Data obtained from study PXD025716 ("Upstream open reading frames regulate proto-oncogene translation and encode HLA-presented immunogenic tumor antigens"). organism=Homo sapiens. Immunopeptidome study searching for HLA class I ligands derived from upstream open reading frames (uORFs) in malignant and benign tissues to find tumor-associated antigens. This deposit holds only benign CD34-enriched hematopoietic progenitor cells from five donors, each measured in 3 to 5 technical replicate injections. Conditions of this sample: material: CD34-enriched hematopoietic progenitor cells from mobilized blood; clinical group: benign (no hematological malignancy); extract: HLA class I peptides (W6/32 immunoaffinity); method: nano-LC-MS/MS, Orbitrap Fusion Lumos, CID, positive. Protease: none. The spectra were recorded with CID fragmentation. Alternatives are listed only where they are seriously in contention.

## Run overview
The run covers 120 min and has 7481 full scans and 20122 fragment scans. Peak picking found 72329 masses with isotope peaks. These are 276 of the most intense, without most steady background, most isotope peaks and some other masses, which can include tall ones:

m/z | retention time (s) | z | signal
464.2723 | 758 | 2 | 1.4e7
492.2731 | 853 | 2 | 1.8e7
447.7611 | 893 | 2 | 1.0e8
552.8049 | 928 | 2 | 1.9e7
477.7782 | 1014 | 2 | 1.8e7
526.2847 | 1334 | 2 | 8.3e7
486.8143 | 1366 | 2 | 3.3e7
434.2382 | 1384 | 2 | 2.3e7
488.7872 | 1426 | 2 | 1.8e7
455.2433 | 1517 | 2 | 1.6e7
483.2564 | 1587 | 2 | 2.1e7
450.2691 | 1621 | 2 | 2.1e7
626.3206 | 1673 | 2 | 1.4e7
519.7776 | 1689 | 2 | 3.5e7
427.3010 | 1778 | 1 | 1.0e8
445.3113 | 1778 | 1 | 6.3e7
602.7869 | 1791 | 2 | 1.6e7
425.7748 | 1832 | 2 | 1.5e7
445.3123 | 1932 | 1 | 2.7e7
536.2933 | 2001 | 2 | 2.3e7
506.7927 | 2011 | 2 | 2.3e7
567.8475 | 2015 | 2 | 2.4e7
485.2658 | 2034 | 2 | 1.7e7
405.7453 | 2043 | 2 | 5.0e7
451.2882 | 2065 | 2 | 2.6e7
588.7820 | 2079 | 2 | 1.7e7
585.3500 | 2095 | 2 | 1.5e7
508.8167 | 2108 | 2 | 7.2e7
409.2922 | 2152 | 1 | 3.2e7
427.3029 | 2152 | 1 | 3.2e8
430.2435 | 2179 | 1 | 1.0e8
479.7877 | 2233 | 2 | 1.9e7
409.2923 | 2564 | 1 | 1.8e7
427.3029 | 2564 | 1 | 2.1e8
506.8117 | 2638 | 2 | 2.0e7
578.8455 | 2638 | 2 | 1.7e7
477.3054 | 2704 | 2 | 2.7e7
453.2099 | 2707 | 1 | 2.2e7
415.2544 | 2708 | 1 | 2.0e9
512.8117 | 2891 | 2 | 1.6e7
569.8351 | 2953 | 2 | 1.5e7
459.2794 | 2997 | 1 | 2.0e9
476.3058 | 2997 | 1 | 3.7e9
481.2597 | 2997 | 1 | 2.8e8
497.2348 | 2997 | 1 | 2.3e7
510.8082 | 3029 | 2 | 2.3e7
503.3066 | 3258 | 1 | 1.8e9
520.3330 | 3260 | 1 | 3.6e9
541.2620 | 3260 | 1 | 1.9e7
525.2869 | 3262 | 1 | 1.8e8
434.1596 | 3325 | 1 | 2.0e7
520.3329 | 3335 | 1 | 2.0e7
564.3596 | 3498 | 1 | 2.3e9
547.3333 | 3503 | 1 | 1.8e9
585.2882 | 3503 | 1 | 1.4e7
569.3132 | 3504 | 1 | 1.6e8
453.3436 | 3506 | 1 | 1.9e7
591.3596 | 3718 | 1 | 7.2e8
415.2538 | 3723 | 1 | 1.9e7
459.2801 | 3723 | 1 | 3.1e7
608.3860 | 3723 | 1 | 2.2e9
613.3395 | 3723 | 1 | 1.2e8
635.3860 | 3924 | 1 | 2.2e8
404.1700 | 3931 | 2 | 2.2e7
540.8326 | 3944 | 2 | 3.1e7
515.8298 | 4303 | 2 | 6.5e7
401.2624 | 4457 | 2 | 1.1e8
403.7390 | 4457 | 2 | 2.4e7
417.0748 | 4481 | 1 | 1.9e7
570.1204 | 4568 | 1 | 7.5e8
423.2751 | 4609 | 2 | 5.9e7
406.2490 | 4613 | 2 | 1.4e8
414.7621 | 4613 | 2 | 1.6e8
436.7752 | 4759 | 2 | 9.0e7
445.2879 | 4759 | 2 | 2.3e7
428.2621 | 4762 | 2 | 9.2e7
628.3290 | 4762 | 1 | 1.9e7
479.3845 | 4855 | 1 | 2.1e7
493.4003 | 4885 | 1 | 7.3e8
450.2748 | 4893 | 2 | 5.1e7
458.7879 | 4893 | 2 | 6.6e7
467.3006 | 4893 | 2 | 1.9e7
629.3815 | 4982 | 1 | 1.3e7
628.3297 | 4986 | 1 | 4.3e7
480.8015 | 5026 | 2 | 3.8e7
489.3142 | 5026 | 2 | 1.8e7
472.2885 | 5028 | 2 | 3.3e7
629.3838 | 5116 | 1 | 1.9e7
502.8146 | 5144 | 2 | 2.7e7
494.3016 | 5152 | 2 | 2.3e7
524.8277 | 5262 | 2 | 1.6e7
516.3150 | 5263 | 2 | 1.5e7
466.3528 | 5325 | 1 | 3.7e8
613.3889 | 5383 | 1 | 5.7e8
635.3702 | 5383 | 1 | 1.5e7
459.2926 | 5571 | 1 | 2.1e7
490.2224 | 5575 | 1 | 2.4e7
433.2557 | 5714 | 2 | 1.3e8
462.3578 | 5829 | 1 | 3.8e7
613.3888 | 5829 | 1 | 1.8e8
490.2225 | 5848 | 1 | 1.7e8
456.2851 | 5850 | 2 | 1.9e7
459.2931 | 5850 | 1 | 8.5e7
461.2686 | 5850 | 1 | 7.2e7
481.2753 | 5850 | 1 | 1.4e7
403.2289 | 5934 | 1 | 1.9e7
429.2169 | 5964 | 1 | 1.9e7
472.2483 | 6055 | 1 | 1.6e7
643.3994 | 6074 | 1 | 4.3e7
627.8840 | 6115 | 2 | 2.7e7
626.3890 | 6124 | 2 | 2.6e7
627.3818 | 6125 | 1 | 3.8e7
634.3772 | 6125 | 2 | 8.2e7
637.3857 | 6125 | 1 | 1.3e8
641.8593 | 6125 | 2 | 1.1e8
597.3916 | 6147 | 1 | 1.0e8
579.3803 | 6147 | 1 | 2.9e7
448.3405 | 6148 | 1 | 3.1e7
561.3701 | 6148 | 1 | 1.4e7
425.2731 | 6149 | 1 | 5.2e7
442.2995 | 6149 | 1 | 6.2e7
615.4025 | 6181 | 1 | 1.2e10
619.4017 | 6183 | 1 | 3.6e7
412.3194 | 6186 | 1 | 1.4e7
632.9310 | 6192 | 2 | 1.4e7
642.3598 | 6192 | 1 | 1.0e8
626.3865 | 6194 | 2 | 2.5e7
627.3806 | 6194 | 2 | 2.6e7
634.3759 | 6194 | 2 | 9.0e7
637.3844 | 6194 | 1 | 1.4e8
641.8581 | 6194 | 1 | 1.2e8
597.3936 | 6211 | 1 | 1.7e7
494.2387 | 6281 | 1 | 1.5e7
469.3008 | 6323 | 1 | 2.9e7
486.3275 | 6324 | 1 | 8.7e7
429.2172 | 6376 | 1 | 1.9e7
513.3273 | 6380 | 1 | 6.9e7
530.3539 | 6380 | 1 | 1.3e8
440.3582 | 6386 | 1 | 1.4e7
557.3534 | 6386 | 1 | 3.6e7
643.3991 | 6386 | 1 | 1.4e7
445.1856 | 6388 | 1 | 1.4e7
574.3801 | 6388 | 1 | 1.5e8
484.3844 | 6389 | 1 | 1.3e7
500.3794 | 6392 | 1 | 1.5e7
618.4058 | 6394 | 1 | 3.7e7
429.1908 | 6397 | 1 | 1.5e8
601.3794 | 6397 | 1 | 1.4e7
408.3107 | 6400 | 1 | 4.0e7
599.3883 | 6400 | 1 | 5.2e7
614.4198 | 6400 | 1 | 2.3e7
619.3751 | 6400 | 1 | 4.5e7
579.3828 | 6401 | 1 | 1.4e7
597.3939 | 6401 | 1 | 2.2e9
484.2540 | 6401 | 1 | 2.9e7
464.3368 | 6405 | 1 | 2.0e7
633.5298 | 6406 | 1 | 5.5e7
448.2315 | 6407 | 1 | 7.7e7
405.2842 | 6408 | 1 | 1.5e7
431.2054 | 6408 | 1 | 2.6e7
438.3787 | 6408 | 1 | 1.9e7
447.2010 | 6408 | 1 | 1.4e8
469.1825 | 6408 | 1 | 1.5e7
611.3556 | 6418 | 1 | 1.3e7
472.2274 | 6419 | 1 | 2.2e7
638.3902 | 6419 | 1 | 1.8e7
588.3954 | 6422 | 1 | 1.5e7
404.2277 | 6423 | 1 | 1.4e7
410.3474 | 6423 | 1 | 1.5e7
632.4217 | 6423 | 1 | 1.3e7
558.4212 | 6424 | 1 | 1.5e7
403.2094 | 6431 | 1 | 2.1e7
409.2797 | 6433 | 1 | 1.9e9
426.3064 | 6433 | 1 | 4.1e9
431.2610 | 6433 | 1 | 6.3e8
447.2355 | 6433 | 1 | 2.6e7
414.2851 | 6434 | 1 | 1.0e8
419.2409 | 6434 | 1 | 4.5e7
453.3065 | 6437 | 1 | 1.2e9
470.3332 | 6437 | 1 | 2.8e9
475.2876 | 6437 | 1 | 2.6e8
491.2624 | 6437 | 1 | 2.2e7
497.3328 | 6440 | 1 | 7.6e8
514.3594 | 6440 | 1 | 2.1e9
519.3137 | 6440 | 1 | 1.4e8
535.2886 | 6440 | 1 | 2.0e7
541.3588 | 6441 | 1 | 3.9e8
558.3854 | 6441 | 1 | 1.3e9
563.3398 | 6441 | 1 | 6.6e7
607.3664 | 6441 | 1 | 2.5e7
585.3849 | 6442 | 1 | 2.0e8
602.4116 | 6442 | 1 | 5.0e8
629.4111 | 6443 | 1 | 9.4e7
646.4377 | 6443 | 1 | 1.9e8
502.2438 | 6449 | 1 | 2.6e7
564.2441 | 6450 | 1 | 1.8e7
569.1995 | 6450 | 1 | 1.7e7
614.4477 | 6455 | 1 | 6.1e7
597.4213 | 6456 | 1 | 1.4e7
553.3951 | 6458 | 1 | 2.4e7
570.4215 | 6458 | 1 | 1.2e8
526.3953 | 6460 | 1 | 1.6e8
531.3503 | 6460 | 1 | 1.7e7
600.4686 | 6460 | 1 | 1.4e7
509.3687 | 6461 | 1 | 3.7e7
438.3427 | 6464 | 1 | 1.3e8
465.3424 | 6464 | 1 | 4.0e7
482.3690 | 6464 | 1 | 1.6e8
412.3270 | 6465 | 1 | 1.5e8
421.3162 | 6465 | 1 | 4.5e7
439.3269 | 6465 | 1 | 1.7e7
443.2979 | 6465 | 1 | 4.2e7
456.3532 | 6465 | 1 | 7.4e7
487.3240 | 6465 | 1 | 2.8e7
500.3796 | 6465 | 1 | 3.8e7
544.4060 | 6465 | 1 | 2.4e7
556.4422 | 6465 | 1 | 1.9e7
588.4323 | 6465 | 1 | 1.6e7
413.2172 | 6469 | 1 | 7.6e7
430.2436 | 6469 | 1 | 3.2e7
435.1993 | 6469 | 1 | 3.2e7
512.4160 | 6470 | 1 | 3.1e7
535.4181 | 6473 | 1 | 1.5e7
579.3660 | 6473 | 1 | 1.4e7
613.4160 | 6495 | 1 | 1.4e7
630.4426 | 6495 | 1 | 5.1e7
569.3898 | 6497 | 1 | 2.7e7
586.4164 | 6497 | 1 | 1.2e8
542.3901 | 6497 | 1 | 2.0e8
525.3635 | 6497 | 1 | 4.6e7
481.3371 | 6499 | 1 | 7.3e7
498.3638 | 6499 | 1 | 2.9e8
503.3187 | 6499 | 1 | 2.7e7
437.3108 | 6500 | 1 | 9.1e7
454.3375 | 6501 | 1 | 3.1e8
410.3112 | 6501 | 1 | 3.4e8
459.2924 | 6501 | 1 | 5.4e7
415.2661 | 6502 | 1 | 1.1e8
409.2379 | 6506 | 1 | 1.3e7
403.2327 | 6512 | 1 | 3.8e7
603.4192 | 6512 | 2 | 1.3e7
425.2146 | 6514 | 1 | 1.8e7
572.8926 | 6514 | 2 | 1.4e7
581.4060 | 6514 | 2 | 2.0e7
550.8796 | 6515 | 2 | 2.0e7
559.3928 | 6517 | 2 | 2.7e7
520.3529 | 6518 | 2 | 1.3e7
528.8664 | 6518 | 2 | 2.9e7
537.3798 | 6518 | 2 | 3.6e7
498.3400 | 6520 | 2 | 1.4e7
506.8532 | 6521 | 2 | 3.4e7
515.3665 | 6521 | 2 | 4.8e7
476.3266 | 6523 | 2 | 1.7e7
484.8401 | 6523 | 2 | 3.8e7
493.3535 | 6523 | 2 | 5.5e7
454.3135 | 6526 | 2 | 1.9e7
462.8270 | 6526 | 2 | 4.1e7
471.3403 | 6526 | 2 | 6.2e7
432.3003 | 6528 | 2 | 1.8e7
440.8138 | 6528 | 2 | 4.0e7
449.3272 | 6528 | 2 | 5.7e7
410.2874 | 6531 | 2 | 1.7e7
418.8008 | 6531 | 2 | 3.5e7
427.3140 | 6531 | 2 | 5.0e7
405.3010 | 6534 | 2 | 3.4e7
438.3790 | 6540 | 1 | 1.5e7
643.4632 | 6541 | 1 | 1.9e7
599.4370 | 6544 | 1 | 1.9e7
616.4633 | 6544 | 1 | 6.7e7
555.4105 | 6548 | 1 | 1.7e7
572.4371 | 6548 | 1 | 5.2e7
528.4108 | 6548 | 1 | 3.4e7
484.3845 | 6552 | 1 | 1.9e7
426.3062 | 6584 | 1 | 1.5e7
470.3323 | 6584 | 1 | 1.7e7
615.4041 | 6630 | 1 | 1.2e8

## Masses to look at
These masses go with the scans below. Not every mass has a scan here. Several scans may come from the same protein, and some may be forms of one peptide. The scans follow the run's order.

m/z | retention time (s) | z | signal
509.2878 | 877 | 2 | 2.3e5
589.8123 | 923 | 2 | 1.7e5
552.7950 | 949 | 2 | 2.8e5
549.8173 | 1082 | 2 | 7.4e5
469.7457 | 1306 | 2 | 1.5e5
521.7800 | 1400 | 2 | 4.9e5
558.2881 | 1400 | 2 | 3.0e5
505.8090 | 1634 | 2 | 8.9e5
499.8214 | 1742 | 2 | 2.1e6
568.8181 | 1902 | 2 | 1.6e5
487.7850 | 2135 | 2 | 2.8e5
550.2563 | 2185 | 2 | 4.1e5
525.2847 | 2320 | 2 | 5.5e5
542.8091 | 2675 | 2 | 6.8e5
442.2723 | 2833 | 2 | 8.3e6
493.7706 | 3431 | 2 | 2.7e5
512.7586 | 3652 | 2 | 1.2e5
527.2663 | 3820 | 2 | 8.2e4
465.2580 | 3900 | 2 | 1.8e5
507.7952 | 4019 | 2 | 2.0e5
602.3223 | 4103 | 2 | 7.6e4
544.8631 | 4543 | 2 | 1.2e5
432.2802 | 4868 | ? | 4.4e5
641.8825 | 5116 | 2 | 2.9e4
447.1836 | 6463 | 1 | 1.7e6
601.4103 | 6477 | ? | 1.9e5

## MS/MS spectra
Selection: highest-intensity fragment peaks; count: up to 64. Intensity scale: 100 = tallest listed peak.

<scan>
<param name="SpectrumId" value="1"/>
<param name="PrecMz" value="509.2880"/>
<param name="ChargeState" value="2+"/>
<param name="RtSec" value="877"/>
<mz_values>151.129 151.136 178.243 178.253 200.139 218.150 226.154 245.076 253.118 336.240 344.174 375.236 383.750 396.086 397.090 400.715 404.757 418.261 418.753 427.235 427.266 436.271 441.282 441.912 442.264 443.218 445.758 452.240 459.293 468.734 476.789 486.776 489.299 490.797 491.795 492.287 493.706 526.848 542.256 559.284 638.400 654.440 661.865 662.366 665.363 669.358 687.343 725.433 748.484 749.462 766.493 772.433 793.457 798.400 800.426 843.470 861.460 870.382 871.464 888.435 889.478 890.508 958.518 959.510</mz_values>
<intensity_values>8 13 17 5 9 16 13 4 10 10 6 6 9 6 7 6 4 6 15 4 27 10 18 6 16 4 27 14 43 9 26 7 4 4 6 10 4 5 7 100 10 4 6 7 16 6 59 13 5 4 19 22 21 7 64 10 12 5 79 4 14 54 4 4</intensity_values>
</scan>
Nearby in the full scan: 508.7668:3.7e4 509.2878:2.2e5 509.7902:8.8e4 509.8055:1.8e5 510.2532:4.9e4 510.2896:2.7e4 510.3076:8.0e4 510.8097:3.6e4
Identified fragments: 218.150 [y(2)], 459.293 [y(4)], 861.460 [y(8)], 559.284 [b(5)], 687.343 [b(6)], 344.174 [b(6)++], 800.426 [b(7)], 400.715 [b(7)++], 871.464 [b(8)], 200.139 [y(2)-H2O], 441.282 [y(4)-H2O], 442.264 [y(4)-NH3], 542.256 [b(5)-NH3], 772.433 [a(7)], 843.470 [a(8)]
Candidates, best first:
* RLSSDQIAK (0.98)
From: Phosphatidate phosphatase LPIN2 (LPIN2, Q92539)

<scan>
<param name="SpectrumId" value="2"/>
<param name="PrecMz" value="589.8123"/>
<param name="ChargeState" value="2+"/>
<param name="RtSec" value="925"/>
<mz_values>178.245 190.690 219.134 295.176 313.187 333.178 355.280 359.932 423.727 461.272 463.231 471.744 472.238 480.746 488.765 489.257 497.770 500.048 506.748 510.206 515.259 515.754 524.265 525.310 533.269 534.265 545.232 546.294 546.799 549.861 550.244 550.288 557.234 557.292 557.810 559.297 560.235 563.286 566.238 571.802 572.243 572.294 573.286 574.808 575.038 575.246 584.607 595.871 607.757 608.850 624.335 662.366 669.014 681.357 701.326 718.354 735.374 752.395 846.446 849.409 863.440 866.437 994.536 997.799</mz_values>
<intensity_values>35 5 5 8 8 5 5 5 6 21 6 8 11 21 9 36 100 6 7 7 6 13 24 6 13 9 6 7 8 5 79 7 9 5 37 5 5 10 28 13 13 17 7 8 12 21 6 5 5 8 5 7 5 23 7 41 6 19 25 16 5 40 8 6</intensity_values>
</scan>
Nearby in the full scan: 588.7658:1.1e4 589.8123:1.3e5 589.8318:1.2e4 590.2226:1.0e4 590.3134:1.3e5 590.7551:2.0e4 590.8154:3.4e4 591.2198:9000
Identified fragments: 219.134 [y(2)], 333.178 [y(3)], 461.272 [y(4)], 624.335 [y(5)], 681.357 [y(6)], 752.395 [y(7)], 866.437 [y(8)], 994.536 [y(9)], 497.770 [y(9)++], 546.294 [y(10)++], 313.187 [b(3)], 718.354 [b(7)], 846.446 [b(8)], 423.727 [b(8)++], 480.746 [b(9)++], 524.265 [b(10)++], 735.374 [y(7)-NH3], 849.409 [y(8)-NH3], 488.765 [y(9)-H2O++], 489.257 [y(9)-NH3++], 295.176 [b(3)-H2O], 701.326 [b(7)-NH3], 471.744 [b(9)-H2O++], 472.238 [b(9)-NH3++], 515.259 [b(10)-H2O++], 515.754 [b(10)-NH3++], 463.231 [internal GYKN], 546.799 [y(10)++ 13C]
Candidates, best first:
* SPKNAGYKNSL (0.99)
From: Nuclear receptor-interacting protein 1 (NRIP1, P48552)

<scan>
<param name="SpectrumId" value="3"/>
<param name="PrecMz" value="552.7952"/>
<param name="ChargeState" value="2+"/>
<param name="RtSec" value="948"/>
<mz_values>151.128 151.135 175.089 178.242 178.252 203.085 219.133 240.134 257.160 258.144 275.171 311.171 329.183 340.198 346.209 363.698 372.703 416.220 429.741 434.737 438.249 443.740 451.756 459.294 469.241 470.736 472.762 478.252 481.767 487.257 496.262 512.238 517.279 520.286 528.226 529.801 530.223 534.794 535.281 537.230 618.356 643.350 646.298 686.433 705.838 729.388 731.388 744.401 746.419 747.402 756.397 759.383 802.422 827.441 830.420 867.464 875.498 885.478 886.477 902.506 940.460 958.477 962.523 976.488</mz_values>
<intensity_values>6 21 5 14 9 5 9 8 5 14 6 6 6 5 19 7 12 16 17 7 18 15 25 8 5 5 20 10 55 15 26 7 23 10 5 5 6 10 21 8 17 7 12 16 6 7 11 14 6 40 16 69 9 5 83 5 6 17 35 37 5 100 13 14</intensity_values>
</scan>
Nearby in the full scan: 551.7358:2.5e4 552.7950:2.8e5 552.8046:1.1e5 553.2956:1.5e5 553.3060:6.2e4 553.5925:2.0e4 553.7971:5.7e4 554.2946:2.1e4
Identified fragments: 275.171 [y(2)], 346.209 [y(3)], 459.294 [y(4)], 686.433 [y(6)], 902.506 [y(8)], 451.756 [y(8)++], 517.279 [y(9)++], 203.085 [b(2)], 646.298 [b(6)], 759.383 [b(7)], 830.420 [b(8)], 958.477 [b(9)], 257.160 [y(2)-H2O], 258.144 [y(2)-NH3], 329.183 [y(3)-NH3], 885.478 [y(8)-NH3], 940.460 [b(9)-H2O], 470.736 [b(9)-H2O++], 175.089 [a(2)], 731.388 [a(7)], 802.422 [a(8)]
Candidates, best first:
* AMSERALAQK (0.99)
From: Protein SON (SON, P18583)
Likely interfering peptide: AASKERSGVSL [z=2] - 219.133 [y(2)], 618.356 [y(6)], 643.350 [b(6)], 747.402 [y(7)], 875.498 [y(8)], 886.477 [b(9)], 962.523 [y(9)]

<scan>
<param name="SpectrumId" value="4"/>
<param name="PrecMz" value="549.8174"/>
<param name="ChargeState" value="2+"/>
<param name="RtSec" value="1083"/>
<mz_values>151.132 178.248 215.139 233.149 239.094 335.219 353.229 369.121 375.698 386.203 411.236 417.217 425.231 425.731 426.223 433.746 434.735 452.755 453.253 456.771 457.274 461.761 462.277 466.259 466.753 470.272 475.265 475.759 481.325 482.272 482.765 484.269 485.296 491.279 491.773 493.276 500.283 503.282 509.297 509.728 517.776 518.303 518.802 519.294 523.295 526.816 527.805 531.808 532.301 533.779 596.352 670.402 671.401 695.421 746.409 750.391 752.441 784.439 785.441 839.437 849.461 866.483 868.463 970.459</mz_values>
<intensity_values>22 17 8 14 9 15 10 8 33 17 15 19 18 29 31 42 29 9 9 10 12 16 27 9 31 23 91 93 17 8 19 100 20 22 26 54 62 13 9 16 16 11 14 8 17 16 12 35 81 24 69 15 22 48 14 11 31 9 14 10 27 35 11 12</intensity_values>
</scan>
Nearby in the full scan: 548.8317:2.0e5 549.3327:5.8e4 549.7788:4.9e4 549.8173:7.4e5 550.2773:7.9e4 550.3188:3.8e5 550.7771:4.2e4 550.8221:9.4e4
Identified fragments: 233.149 [y(2)], 503.282 [y(6)], 746.409 [y(9)], 500.283 [y(11)++], 353.229 [b(3)], 596.352 [b(6)], 866.483 [b(10)], 433.746 [b(10)++], 484.269 [b(11)++], 215.139 [y(2)-H2O], 491.279 [y(11)-H2O++], 491.773 [y(11)-NH3++], 335.219 [b(3)-H2O], 849.461 [b(10)-NH3], 425.231 [b(10)-NH3++], 475.265 [b(11)-H2O++], 475.759 [b(11)-NH3++]
Candidates, best first:
* VPRTAAGGVGTL (0.90)
From: NACHT, LRR and PYD domains-containing protein 6 (NLRP6, P59044)

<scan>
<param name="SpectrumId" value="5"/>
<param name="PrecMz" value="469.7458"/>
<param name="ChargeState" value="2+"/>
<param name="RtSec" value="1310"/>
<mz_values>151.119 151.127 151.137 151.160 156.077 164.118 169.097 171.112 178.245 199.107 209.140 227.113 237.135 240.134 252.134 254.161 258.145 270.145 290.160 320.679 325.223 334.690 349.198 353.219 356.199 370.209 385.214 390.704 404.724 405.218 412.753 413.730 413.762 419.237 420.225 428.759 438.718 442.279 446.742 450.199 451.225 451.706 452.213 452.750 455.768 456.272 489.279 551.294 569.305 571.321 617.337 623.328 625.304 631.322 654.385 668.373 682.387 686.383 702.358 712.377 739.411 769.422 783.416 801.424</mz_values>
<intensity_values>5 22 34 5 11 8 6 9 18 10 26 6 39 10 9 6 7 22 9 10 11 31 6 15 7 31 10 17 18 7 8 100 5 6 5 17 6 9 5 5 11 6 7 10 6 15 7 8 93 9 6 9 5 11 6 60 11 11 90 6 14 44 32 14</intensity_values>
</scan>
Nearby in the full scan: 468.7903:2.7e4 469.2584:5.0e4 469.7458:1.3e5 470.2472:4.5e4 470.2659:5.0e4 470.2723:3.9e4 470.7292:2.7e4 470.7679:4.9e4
Identified fragments: 156.077 [y(1)], 227.113 [y(2)], 631.322 [y(6)], 702.358 [y(7)], 801.424 [y(8)], 237.135 [b(2)], 712.377 [b(7)], 783.416 [b(8)], 290.160 [b(3)-H2O], 209.140 [a(2)]
Candidates, best first:
* HVAGFTVAH (0.99)
From: Oxaloacetate tautomerase FAHD2B, mitochondrial (FAHD2B, Q6P2I3) (or a close relative)

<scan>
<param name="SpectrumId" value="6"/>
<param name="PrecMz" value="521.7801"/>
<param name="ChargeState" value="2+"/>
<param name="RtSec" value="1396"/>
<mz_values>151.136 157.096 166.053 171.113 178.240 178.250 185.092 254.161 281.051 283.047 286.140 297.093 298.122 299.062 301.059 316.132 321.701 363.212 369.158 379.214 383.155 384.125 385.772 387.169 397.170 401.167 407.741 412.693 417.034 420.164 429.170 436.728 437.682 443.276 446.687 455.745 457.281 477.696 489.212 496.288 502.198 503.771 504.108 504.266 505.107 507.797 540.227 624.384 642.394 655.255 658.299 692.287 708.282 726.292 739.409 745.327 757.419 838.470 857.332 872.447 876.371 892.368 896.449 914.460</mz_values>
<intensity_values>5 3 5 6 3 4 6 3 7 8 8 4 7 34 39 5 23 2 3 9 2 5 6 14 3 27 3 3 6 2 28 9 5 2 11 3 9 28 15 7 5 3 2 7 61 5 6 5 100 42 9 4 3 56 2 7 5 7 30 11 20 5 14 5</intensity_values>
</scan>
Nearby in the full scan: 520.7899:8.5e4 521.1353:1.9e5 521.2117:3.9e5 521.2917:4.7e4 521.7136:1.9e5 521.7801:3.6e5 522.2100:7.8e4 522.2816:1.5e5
Identified fragments: 642.394 [y(5)], 321.701 [y(5)++], 757.419 [y(6)], 379.214 [y(6)++], 872.447 [y(7)], 436.728 [y(7)++], 171.113 [b(2)], 286.140 [b(3)], 401.167 [b(4)], 896.449 [b(8)], 624.384 [y(5)-H2O], 739.409 [y(6)-H2O], 383.155 [b(4)-H2O], 496.288 [internal PRLE]
Candidates, best first:
* GLDDPRLEK (0.99)
From: Alpha-2-macroglobulin receptor-associated protein (LRPAP1, P30533)
Likely interfering peptide: SPMADRSMM[Oxidation] [z=2] - 166.053 [y(1)], 185.092 [b(2)], 297.093 [y(2)], 316.132 [b(3)], 384.125 [y(3)], 387.169 [b(4)], 502.198 [b(5)], 540.227 [y(4)], 655.255 [y(5)], 658.299 [b(6)], 726.292 [y(6)], 745.327 [b(7)], 857.332 [y(7)], 876.371 [b(8)]

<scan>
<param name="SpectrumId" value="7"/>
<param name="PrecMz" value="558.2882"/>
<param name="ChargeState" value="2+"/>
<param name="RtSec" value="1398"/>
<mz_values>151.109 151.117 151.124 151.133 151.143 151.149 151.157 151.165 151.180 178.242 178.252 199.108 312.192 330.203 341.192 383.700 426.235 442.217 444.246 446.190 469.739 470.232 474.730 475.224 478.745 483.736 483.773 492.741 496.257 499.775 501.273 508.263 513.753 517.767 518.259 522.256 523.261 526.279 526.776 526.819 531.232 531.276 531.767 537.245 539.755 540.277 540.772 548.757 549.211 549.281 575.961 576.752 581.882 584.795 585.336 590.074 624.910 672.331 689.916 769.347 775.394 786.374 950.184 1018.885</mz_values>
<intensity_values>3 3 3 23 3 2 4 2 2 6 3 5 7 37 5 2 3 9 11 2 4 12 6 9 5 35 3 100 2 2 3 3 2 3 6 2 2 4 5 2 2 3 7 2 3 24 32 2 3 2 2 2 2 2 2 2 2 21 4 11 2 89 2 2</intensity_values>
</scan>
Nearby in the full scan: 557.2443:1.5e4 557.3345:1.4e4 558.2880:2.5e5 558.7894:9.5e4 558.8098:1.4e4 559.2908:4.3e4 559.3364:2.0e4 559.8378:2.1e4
Identified fragments: 330.203 [y(3)], 444.246 [y(4)], 341.192 [b(3)], 672.331 [b(6)], 786.374 [b(7)], 442.217 [b(8)++], 492.741 [b(9)++], 312.192 [y(3)-H2O], 426.235 [y(4)-H2O], 769.347 [b(7)-NH3], 483.736 [b(9)-H2O++], 549.281 [precursor-H2O++], 199.108 [internal PT], 446.190 [internal TTEN]
Candidates, best first:
* SPRTTENPTL (0.99)
From: Zinc finger FYVE domain-containing protein 26 (ZFYVE26, Q68DK2)

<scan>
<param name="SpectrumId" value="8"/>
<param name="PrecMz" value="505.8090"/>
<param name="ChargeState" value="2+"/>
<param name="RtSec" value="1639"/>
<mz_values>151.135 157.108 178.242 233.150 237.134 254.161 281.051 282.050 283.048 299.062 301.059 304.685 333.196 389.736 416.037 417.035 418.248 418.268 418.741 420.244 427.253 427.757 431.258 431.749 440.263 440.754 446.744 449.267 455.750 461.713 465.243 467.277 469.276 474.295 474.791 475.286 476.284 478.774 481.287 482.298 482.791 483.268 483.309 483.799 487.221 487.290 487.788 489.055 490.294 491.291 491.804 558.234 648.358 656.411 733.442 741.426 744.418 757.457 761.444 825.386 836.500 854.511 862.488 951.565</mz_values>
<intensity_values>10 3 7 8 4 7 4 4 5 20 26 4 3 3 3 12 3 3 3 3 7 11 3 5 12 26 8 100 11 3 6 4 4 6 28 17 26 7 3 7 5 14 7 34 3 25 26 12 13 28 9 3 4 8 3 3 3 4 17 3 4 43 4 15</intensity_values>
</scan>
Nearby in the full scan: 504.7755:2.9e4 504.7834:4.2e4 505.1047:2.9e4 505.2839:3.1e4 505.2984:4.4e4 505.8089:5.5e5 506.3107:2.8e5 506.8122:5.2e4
Identified fragments: 233.150 [y(2)], 656.411 [y(6)], 757.457 [y(7)], 854.511 [y(8)], 427.757 [y(8)++], 254.161 [b(2)], 304.685 [b(5)++], 333.196 [b(6)++], 389.736 [b(7)++], 440.263 [b(8)++], 836.500 [y(8)-H2O], 237.134 [b(2)-NH3], 648.358 [b(6)-NH3], 761.444 [b(7)-NH3], 862.488 [b(8)-NH3], 431.258 [b(8)-H2O++], 431.749 [b(8)-NH3++]
Candidates, best first:
* RPTPRGITL (0.99)
From: Sorting nexin-20 (SNX20, Q7Z614)

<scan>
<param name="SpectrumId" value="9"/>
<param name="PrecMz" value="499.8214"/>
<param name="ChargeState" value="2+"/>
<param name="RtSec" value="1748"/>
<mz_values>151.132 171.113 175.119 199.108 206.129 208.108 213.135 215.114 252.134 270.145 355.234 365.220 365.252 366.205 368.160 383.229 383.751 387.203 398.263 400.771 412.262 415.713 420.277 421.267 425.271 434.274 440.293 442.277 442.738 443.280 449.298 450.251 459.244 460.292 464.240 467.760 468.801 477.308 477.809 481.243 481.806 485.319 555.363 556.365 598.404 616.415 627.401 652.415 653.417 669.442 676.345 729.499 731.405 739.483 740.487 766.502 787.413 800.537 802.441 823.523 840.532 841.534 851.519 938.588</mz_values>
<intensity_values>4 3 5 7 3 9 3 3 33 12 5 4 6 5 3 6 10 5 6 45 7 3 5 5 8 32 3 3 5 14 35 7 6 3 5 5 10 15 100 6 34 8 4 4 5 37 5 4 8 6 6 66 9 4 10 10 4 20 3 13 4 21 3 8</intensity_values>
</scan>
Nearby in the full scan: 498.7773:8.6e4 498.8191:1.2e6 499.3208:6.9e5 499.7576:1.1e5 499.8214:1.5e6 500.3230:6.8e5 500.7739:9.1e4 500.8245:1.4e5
Identified fragments: 616.415 [y(5)], 729.499 [y(6)], 365.252 [y(6)++], 800.537 [y(7)], 400.771 [y(7)++], 449.298 [y(8)++], 199.108 [b(2)], 270.145 [b(3)], 383.229 [b(4)], 434.274 [b(8)++], 598.404 [y(5)-H2O], 440.293 [y(8)-H2O++], 252.134 [b(3)-H2O], 365.220 [b(4)-H2O], 425.271 [b(8)-H2O++], 171.113 [a(2)], 355.234 [a(4)], 485.319 [internal IKRS]
Candidates, best first:
* TPAIKRSIL (0.99)
From: Transcriptional activator Myb (MYB, P10242)
Likely interfering peptide: RTIAPIIGR [z=2] - 175.119 [y(1)], 442.277 [b(4)], 555.363 [y(5)], 652.415 [b(6)], 739.483 [y(7)], 840.532 [y(8)]

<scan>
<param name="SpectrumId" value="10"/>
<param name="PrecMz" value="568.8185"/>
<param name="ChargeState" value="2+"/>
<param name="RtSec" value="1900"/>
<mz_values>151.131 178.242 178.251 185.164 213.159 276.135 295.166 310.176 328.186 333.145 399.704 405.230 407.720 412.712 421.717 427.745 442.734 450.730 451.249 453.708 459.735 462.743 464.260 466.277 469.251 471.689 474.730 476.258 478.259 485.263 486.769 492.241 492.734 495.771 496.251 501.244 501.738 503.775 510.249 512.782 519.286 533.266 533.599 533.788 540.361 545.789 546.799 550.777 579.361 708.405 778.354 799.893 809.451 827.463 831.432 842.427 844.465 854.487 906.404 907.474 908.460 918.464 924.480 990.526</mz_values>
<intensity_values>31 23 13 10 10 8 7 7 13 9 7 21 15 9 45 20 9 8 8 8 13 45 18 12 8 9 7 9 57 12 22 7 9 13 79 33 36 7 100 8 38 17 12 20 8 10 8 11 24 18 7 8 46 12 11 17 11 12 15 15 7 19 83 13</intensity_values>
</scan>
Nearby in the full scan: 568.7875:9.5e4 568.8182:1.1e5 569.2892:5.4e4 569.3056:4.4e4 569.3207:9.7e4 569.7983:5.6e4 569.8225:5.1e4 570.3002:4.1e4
Identified fragments: 310.176 [y(2)], 466.277 [y(3)], 579.361 [y(4)], 708.405 [y(5)], 809.451 [y(6)], 405.230 [y(6)++], 924.480 [y(7)], 462.743 [y(7)++], 519.286 [y(8)++], 213.159 [b(2)], 328.186 [b(3)], 827.463 [b(7)], 990.526 [b(8)], 495.771 [b(8)++], 185.164 [a(2)]
Candidates, best first:
* VLDTELRYK (0.99)
From: Protein SON (SON, P18583)

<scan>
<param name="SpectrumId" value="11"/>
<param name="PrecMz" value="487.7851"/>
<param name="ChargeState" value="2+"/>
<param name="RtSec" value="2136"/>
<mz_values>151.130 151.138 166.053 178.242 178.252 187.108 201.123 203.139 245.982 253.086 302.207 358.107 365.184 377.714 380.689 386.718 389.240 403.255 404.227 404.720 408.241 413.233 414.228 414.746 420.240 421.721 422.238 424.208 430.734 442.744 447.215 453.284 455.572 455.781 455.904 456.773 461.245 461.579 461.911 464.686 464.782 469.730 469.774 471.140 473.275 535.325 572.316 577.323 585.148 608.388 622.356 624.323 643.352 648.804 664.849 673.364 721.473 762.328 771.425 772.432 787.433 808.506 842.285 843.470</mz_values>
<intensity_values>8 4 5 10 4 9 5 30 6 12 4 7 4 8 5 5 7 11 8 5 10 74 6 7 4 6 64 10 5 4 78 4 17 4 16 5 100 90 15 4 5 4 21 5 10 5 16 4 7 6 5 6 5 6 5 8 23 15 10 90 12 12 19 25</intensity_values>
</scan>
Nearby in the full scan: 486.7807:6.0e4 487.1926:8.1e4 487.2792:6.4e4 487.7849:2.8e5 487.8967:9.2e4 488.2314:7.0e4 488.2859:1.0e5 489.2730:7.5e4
Identified fragments: 203.139 [y(2)], 302.207 [y(3)], 403.255 [y(4)], 572.316 [b(5)], 673.364 [b(6)], 772.432 [b(7)], 386.718 [b(7)++], 843.470 [b(8)], 422.238 [b(8)++], 377.714 [b(7)-H2O++], 413.233 [b(8)-H2O++]
Candidates, best first:
* SSRLQTVAL (0.95)
From: Nuclear receptor-interacting protein 1 (NRIP1, P48552)

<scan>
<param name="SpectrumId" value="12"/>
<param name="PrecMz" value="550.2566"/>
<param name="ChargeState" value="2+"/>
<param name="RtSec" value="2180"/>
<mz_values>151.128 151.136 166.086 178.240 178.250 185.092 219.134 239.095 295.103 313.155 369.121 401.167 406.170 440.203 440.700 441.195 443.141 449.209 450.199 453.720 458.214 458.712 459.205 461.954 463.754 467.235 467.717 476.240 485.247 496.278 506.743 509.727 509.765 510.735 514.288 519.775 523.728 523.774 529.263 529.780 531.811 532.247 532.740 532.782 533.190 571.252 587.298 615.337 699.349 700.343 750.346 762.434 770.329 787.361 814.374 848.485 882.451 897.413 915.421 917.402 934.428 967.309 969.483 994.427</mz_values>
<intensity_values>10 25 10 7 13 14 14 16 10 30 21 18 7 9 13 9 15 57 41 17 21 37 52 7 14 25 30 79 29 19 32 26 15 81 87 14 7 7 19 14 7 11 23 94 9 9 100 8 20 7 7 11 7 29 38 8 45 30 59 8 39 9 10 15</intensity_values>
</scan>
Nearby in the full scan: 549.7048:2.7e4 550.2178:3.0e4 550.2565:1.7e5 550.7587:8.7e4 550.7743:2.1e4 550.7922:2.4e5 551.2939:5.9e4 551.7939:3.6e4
Identified fragments: 166.086 [y(1)], 313.155 [y(2)], 571.252 [y(5)], 699.349 [y(6)], 814.374 [y(7)], 915.421 [y(8)], 458.214 [y(8)++], 506.743 [y(9)++], 185.092 [b(2)], 401.167 [b(4)], 529.263 [b(5)], 787.361 [b(8)], 934.428 [b(9)], 467.717 [b(9)++], 897.413 [y(8)-H2O], 449.209 [y(8)-H2O++], 770.329 [b(8)-NH3], 917.402 [b(9)-NH3], 458.712 [b(9)-H2O++], 459.205 [b(9)-NH3++], 406.170 [internal SGNF]
Candidates, best first:
* SPTDKSGNFF (0.99)
From: Transcriptional activator Myb (MYB, P10242)
Likely interfering peptide: RPMTTPPTSL [z=2] - 219.134 [y(2)], 514.288 [y(5)], 587.298 [b(5)], 615.337 [y(6)], 882.451 [b(8)], 969.483 [b(9)]

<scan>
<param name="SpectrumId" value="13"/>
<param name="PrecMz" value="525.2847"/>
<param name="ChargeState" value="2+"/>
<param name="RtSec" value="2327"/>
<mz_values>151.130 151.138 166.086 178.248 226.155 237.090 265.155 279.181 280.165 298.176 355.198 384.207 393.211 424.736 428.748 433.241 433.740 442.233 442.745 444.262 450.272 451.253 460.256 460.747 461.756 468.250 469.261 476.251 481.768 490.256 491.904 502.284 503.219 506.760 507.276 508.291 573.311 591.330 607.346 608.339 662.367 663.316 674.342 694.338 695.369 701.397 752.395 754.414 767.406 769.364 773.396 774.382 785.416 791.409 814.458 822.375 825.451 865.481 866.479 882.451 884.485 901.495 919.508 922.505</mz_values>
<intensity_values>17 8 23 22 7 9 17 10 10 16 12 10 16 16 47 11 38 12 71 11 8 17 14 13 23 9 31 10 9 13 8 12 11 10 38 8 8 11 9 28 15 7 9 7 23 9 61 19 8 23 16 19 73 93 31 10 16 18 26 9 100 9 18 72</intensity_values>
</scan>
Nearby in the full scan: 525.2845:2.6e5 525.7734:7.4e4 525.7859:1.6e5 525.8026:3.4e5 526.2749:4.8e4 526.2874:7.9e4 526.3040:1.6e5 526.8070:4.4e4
Identified fragments: 166.086 [y(1)], 265.155 [y(2)], 450.272 [y(4)], 608.339 [y(6)], 695.369 [y(7)], 752.395 [y(8)], 865.481 [y(9)], 433.241 [y(9)++], 481.768 [y(10)++], 298.176 [b(3)], 355.198 [b(4)], 442.233 [b(5)], 785.416 [b(9)], 393.211 [b(9)++], 884.485 [b(10)], 442.745 [b(10)++], 280.165 [b(3)-H2O], 767.406 [b(9)-H2O], 384.207 [b(9)-H2O++], 866.479 [b(10)-H2O], 433.740 [b(10)-H2O++]
Candidates, best first:
* SPLGSTGGKVF (0.98)
From: Nuclear pore complex protein Nup214 (NUP214, P35658)
Likely interfering peptide: KPAFFAEKL [z=2] - 226.155 [b(2)], 444.262 [b(4)], 591.330 [b(5)], 607.346 [y(5)], 662.367 [b(6)], 754.414 [y(6)], 791.409 [b(7)], 825.451 [y(7)], 919.508 [b(8)], 922.505 [y(8)]

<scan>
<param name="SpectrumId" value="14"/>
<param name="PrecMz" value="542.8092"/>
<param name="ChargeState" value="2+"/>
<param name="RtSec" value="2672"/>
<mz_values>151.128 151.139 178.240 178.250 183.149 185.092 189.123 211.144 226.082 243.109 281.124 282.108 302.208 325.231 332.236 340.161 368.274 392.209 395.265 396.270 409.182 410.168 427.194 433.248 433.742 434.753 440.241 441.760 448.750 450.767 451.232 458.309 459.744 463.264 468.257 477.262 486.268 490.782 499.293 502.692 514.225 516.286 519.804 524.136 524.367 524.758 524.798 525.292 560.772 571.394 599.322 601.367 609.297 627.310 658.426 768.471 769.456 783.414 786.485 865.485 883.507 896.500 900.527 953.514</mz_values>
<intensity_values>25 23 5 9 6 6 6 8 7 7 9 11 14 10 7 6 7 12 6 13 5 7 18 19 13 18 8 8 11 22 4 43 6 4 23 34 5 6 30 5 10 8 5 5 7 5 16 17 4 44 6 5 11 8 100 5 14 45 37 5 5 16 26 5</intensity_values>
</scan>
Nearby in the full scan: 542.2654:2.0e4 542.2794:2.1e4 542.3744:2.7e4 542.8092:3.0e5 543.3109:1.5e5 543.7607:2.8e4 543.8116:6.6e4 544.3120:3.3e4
Identified fragments: 189.123 [y(2)], 302.208 [y(3)], 458.309 [y(4)], 571.394 [y(5)], 658.426 [y(6)], 786.485 [y(7)], 900.527 [y(8)], 450.767 [y(8)++], 499.293 [y(9)++], 185.092 [b(2)], 427.194 [b(4)], 514.225 [b(5)], 627.310 [b(6)], 783.414 [b(7)], 392.209 [b(7)++], 896.500 [b(8)], 448.750 [b(8)++], 953.514 [b(9)], 477.262 [b(9)++], 768.471 [y(7)-H2O], 769.456 [y(7)-NH3], 883.507 [y(8)-NH3], 441.760 [y(8)-H2O++], 490.782 [y(9)-NH3++], 281.124 [b(3)-H2O], 282.108 [b(3)-NH3], 409.182 [b(4)-H2O], 410.168 [b(4)-NH3], 609.297 [b(6)-H2O], 440.241 [b(8)-NH3++], 468.257 [b(9)-H2O++], 243.109 [internal NQ], 340.161 [internal PNQ]
Candidates, best first:
* SPNQSLRLGL (0.99)
From: RAD51-associated protein 1 (RAD51AP1, Q96B01)

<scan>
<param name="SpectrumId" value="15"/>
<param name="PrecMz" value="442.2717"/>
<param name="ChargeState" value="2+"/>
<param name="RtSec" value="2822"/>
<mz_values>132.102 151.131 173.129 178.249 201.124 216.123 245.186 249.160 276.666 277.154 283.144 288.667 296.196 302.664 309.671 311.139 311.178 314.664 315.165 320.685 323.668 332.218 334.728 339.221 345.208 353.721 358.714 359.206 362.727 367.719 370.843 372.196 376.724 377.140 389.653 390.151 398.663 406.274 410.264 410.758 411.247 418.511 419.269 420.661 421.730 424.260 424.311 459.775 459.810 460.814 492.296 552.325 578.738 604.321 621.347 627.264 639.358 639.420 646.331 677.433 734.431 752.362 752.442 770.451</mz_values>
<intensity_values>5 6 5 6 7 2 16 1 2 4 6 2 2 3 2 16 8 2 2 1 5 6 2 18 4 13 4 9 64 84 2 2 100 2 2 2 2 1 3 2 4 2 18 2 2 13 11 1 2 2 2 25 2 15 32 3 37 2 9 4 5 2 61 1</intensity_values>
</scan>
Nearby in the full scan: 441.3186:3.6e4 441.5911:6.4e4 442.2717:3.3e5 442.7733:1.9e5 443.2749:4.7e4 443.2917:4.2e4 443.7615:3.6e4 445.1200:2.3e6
Identified fragments: 132.102 [y(1)], 245.186 [y(2)], 332.218 [y(3)], 770.451 [y(7)], 552.325 [b(5)], 276.666 [b(5)++], 639.358 [b(6)], 752.442 [b(7)], 376.724 [b(7)++], 621.347 [b(6)-H2O], 311.178 [b(6)-H2O++], 734.431 [b(7)-H2O], 367.719 [b(7)-H2O++], 173.129 [internal SL-CO], 201.124 [internal SL]
Candidates, best first:
* LPRGQSLL (0.90)
* GPRGALSLL (0.10)
From: Metallophosphoesterase MPPED2 (MPPED2, Q15777)

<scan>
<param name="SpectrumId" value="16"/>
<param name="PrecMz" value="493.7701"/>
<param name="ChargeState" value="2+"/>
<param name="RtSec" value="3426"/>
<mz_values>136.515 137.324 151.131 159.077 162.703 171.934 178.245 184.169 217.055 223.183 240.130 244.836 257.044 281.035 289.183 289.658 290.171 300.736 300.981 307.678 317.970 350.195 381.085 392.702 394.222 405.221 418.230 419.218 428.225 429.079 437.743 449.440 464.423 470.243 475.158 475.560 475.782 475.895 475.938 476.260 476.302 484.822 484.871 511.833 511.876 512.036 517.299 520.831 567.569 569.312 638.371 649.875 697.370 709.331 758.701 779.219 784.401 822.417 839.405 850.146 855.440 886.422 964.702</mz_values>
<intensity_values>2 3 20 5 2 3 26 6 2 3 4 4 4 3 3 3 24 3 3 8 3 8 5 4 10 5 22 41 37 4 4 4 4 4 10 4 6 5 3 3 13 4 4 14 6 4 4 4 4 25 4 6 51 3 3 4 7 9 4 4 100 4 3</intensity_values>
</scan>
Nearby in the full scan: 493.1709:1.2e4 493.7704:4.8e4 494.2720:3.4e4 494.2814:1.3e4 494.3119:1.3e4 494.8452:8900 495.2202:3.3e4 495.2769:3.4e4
Identified fragments: 290.171 [y(3)], 418.230 [y(4)], 517.299 [y(5)], 470.243 [b(4)], 569.312 [b(5)], 697.370 [b(6)], 784.401 [b(7)], 855.440 [b(8)]
Candidates, best first:
* LPMQVQSAL (0.99)
From: Thymocyte selection-associated high mobility group box protein TOX (TOX, O94900)

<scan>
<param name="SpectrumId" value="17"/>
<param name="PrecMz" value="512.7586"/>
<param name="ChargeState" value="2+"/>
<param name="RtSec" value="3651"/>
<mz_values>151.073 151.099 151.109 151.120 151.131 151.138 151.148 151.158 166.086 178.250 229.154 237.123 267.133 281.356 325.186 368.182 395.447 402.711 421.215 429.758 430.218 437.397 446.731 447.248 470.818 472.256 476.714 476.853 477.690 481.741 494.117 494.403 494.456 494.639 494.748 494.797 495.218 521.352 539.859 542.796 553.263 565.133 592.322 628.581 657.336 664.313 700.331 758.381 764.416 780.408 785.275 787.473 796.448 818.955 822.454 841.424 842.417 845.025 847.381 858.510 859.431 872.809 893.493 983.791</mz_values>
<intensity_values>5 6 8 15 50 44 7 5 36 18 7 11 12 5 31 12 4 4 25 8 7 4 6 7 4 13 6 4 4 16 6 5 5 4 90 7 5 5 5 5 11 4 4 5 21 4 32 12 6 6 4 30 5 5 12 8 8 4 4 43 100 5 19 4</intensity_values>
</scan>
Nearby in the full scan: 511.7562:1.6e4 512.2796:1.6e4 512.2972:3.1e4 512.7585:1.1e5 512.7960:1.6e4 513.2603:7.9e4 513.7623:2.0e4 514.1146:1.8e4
Identified fragments: 166.086 [y(1)], 267.133 [y(2)], 368.182 [y(3)], 553.263 [y(5)], 700.331 [y(6)], 325.186 [b(4)], 472.256 [b(5)], 657.336 [b(7)], 758.381 [b(8)], 859.431 [b(9)], 841.424 [b(9)-H2O]
Candidates, best first:
* APGVFGQTTF (0.99)
From: Nuclear pore complex protein Nup214 (NUP214, P35658)

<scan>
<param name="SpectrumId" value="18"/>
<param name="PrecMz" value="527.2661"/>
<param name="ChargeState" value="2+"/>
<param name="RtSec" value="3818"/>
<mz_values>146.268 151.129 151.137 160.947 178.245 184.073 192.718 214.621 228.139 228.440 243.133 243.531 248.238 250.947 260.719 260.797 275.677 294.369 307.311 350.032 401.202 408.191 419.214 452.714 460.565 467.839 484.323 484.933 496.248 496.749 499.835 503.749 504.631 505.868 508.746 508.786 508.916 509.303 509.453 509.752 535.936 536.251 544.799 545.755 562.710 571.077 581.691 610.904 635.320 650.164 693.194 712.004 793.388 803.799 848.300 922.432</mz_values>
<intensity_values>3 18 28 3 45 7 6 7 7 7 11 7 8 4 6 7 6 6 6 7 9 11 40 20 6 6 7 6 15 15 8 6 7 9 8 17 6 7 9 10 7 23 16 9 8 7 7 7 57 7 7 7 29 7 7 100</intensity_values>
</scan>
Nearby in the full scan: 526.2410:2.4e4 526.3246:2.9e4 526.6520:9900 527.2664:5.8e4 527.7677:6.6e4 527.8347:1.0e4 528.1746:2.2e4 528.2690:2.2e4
Identified fragments: 419.214 [y(4)], 408.191 [b(3)], 536.251 [b(4)], 635.320 [b(5)], 793.388 [b(7)], 922.432 [b(8)], 243.133 [y(2)-H2O], 401.202 [y(4)-H2O]
Candidates, best first:
* FPYQVGTEL (0.99)
From: Zinc finger protein 226 (ZNF226, Q9NYT6)

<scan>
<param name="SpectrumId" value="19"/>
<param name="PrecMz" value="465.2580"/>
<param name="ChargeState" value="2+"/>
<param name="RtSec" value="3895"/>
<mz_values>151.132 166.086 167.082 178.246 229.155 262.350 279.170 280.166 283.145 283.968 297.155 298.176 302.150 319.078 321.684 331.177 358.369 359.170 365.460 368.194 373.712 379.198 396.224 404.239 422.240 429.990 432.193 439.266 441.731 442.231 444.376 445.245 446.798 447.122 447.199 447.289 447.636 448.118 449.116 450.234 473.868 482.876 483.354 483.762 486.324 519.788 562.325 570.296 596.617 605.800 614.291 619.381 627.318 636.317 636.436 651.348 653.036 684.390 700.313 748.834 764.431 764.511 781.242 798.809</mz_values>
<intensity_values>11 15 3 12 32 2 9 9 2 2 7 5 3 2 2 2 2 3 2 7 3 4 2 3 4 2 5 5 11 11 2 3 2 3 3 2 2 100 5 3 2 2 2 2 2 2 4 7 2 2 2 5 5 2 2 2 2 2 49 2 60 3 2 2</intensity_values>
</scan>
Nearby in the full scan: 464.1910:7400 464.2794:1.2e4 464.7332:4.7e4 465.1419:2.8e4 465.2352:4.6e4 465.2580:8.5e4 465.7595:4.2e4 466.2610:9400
Identified fragments: 166.086 [y(1)], 279.170 [y(2)], 562.325 [y(5)], 368.194 [b(4)], 651.348 [b(7)], 764.431 [b(8)], 445.245 [y(4)-H2O], 450.234 [b(5)-NH3], 280.166 [internal PSL-H2O], 297.155 [internal PAQ], 298.176 [internal PSL], 396.224 [internal PAQV]
Candidates, best first:
* APAQVPSLF (0.85)
* something else (0.15)
From: Protein mono-ADP-ribosyltransferase PARP4 (PARP4, Q9UKK3)
Likely interfering peptide: GPFGPPM[Oxidation]PL [z=2] - 229.155 [y(2)], 302.150 [b(3)], 359.170 [b(4)], 570.296 [y(5)], 627.318 [y(6)], 700.313 [b(7)]

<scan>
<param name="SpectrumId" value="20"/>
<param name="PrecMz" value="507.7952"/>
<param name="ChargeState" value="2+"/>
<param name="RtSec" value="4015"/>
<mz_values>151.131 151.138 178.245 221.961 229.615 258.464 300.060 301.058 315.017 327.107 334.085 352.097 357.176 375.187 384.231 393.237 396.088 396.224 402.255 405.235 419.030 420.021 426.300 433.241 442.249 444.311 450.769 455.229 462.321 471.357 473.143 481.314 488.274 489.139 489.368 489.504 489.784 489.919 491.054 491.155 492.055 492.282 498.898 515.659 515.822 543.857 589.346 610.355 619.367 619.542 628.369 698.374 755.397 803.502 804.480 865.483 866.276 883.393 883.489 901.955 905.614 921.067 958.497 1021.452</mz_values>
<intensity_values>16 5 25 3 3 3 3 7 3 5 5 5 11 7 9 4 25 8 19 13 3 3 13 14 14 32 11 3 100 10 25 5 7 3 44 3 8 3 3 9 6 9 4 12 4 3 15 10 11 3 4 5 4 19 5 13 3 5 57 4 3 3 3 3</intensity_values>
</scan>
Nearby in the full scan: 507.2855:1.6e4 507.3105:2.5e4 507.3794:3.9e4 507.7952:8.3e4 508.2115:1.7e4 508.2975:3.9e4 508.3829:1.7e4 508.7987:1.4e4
Identified fragments: 405.235 [y(4)], 619.367 [y(6)], 396.224 [b(4)], 610.355 [b(6)], 883.489 [b(9)], 488.274 [y(5)-H2O], 492.282 [b(5)-NH3], 865.483 [b(9)-H2O]
Candidates, best first:
* APNILTSSVL (0.90)
From: Transcriptional activator Myb (MYB, P10242)

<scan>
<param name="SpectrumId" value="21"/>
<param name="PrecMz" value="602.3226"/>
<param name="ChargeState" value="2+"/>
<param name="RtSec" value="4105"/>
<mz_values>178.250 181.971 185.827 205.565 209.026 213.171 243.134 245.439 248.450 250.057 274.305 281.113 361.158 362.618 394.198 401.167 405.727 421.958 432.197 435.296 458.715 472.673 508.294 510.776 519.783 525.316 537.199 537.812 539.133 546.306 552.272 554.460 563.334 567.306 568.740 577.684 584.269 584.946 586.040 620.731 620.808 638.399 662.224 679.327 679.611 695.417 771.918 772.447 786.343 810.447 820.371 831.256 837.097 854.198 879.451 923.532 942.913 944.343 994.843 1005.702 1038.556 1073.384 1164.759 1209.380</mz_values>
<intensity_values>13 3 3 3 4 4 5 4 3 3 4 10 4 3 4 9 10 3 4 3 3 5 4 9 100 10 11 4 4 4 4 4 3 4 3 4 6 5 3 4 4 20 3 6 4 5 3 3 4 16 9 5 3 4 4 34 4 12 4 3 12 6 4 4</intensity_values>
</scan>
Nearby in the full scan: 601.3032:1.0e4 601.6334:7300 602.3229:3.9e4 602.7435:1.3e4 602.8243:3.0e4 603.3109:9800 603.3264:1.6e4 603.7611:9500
Identified fragments: 281.113 [y(2)], 394.198 [y(3)], 679.327 [y(6)], 879.451 [y(8)], 525.316 [b(5)], 638.399 [b(6)], 695.417 [b(7)], 810.447 [b(8)], 405.727 [b(8)++], 923.532 [b(9)], 1038.556 [b(10)], 519.783 [b(10)++], 508.294 [b(5)-NH3], 510.776 [b(10)-H2O++], 401.167 [internal GDLD]
Candidates, best first:
* APRLSIGDLDF (0.99)
From: FH1/FH2 domain-containing protein 1 (FHOD1, Q9Y613)

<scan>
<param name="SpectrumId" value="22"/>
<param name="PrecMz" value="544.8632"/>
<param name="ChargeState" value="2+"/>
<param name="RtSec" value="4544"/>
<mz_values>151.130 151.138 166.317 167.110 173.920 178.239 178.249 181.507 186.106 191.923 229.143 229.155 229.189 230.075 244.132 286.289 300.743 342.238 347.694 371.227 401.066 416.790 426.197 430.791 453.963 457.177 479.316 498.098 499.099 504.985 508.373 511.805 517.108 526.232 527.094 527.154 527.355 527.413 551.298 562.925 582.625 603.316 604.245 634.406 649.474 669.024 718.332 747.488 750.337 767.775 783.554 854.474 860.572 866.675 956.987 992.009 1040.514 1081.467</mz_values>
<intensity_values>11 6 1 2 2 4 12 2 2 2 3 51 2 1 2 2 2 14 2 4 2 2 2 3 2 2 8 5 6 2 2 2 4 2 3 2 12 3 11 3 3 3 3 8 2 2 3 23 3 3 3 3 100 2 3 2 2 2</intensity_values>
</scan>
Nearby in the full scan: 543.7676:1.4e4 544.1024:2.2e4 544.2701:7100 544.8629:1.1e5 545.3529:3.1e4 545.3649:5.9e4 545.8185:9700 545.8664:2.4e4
Identified fragments: no assignments
Candidates, best first: none found

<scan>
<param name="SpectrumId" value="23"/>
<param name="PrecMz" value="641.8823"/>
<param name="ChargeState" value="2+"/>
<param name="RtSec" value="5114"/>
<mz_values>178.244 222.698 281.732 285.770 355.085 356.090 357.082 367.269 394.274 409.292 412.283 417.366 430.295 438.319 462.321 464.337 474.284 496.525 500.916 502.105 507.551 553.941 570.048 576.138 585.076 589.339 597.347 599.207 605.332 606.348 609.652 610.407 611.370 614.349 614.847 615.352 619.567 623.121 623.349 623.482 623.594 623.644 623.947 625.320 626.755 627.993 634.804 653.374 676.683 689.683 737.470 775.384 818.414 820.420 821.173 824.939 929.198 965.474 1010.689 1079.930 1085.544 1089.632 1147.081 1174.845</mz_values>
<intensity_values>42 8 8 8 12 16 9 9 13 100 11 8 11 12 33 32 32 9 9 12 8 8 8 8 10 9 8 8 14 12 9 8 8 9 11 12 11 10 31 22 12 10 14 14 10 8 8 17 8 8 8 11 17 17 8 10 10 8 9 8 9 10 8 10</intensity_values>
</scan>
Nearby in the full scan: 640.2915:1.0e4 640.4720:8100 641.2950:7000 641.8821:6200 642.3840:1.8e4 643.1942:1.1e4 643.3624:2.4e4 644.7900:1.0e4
Identified fragments: no assignments
Candidates, best first: none found

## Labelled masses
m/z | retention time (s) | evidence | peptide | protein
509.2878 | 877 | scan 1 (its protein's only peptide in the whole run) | RLSSDQIAK | LPIN2 (rests on one peptide)
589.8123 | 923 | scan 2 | SPKNAGYKNSL | NRIP1
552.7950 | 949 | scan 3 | AMSERALAQK | SON
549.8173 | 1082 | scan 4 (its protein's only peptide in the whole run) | VPRTAAGGVGTL | NLRP6 (rests on one peptide)
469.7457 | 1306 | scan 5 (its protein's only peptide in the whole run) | HVAGFTVAH | FAHD2B (or a close relative) (rests on one peptide)
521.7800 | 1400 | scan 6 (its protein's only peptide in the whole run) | GLDDPRLEK | LRPAP1 (rests on one peptide)
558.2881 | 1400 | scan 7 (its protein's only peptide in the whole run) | SPRTTENPTL | ZFYVE26 (rests on one peptide)
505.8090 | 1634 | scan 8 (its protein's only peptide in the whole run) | RPTPRGITL | SNX20 (rests on one peptide)
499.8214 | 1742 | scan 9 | TPAIKRSIL | MYB
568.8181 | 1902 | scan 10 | VLDTELRYK | SON
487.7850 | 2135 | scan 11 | SSRLQTVAL | NRIP1
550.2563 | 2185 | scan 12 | SPTDKSGNFF | MYB
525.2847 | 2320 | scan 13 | SPLGSTGGKVF | NUP214
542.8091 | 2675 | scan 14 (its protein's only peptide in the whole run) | SPNQSLRLGL | RAD51AP1 (rests on one peptide)
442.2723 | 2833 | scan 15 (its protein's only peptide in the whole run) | LPRGQSLL | MPPED2 (rests on one peptide)
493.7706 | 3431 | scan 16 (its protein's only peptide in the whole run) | LPMQVQSAL | TOX (rests on one peptide)
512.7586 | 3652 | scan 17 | APGVFGQTTF | NUP214
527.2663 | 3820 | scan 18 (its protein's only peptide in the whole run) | FPYQVGTEL | ZNF226 (rests on one peptide)
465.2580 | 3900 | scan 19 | APAQVPSLF | PARP4
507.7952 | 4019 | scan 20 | APNILTSSVL | MYB
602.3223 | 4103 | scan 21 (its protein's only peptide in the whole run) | APRLSIGDLDF | FHOD1 (rests on one peptide)
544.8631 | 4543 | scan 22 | unassigned | -
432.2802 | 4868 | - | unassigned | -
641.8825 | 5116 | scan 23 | unassigned | -
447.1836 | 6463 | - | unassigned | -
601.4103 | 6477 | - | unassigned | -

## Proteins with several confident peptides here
- Scans 2 and 11: 2 peptides of Nuclear receptor-interacting protein 1 (NRIP1, P48552). These scans cover residues 141-149 and 356-366 of its 1158 residues.
- Scans 3 and 10: 2 peptides of Protein SON (SON, P18583). These scans cover residues 72-80 and 2226-2235 of its 2426 residues.
- Scans 9, 12 and 20: 3 peptides of Transcriptional activator Myb (MYB, P10242). These scans cover residues 452-460, 532-541 and 565-574 of its 640 residues.
- Scans 13 and 17: 2 peptides of Nuclear pore complex protein Nup214 (NUP214, P35658). These scans cover residues 1717-1726 and 2002-2012 of its 2090 residues.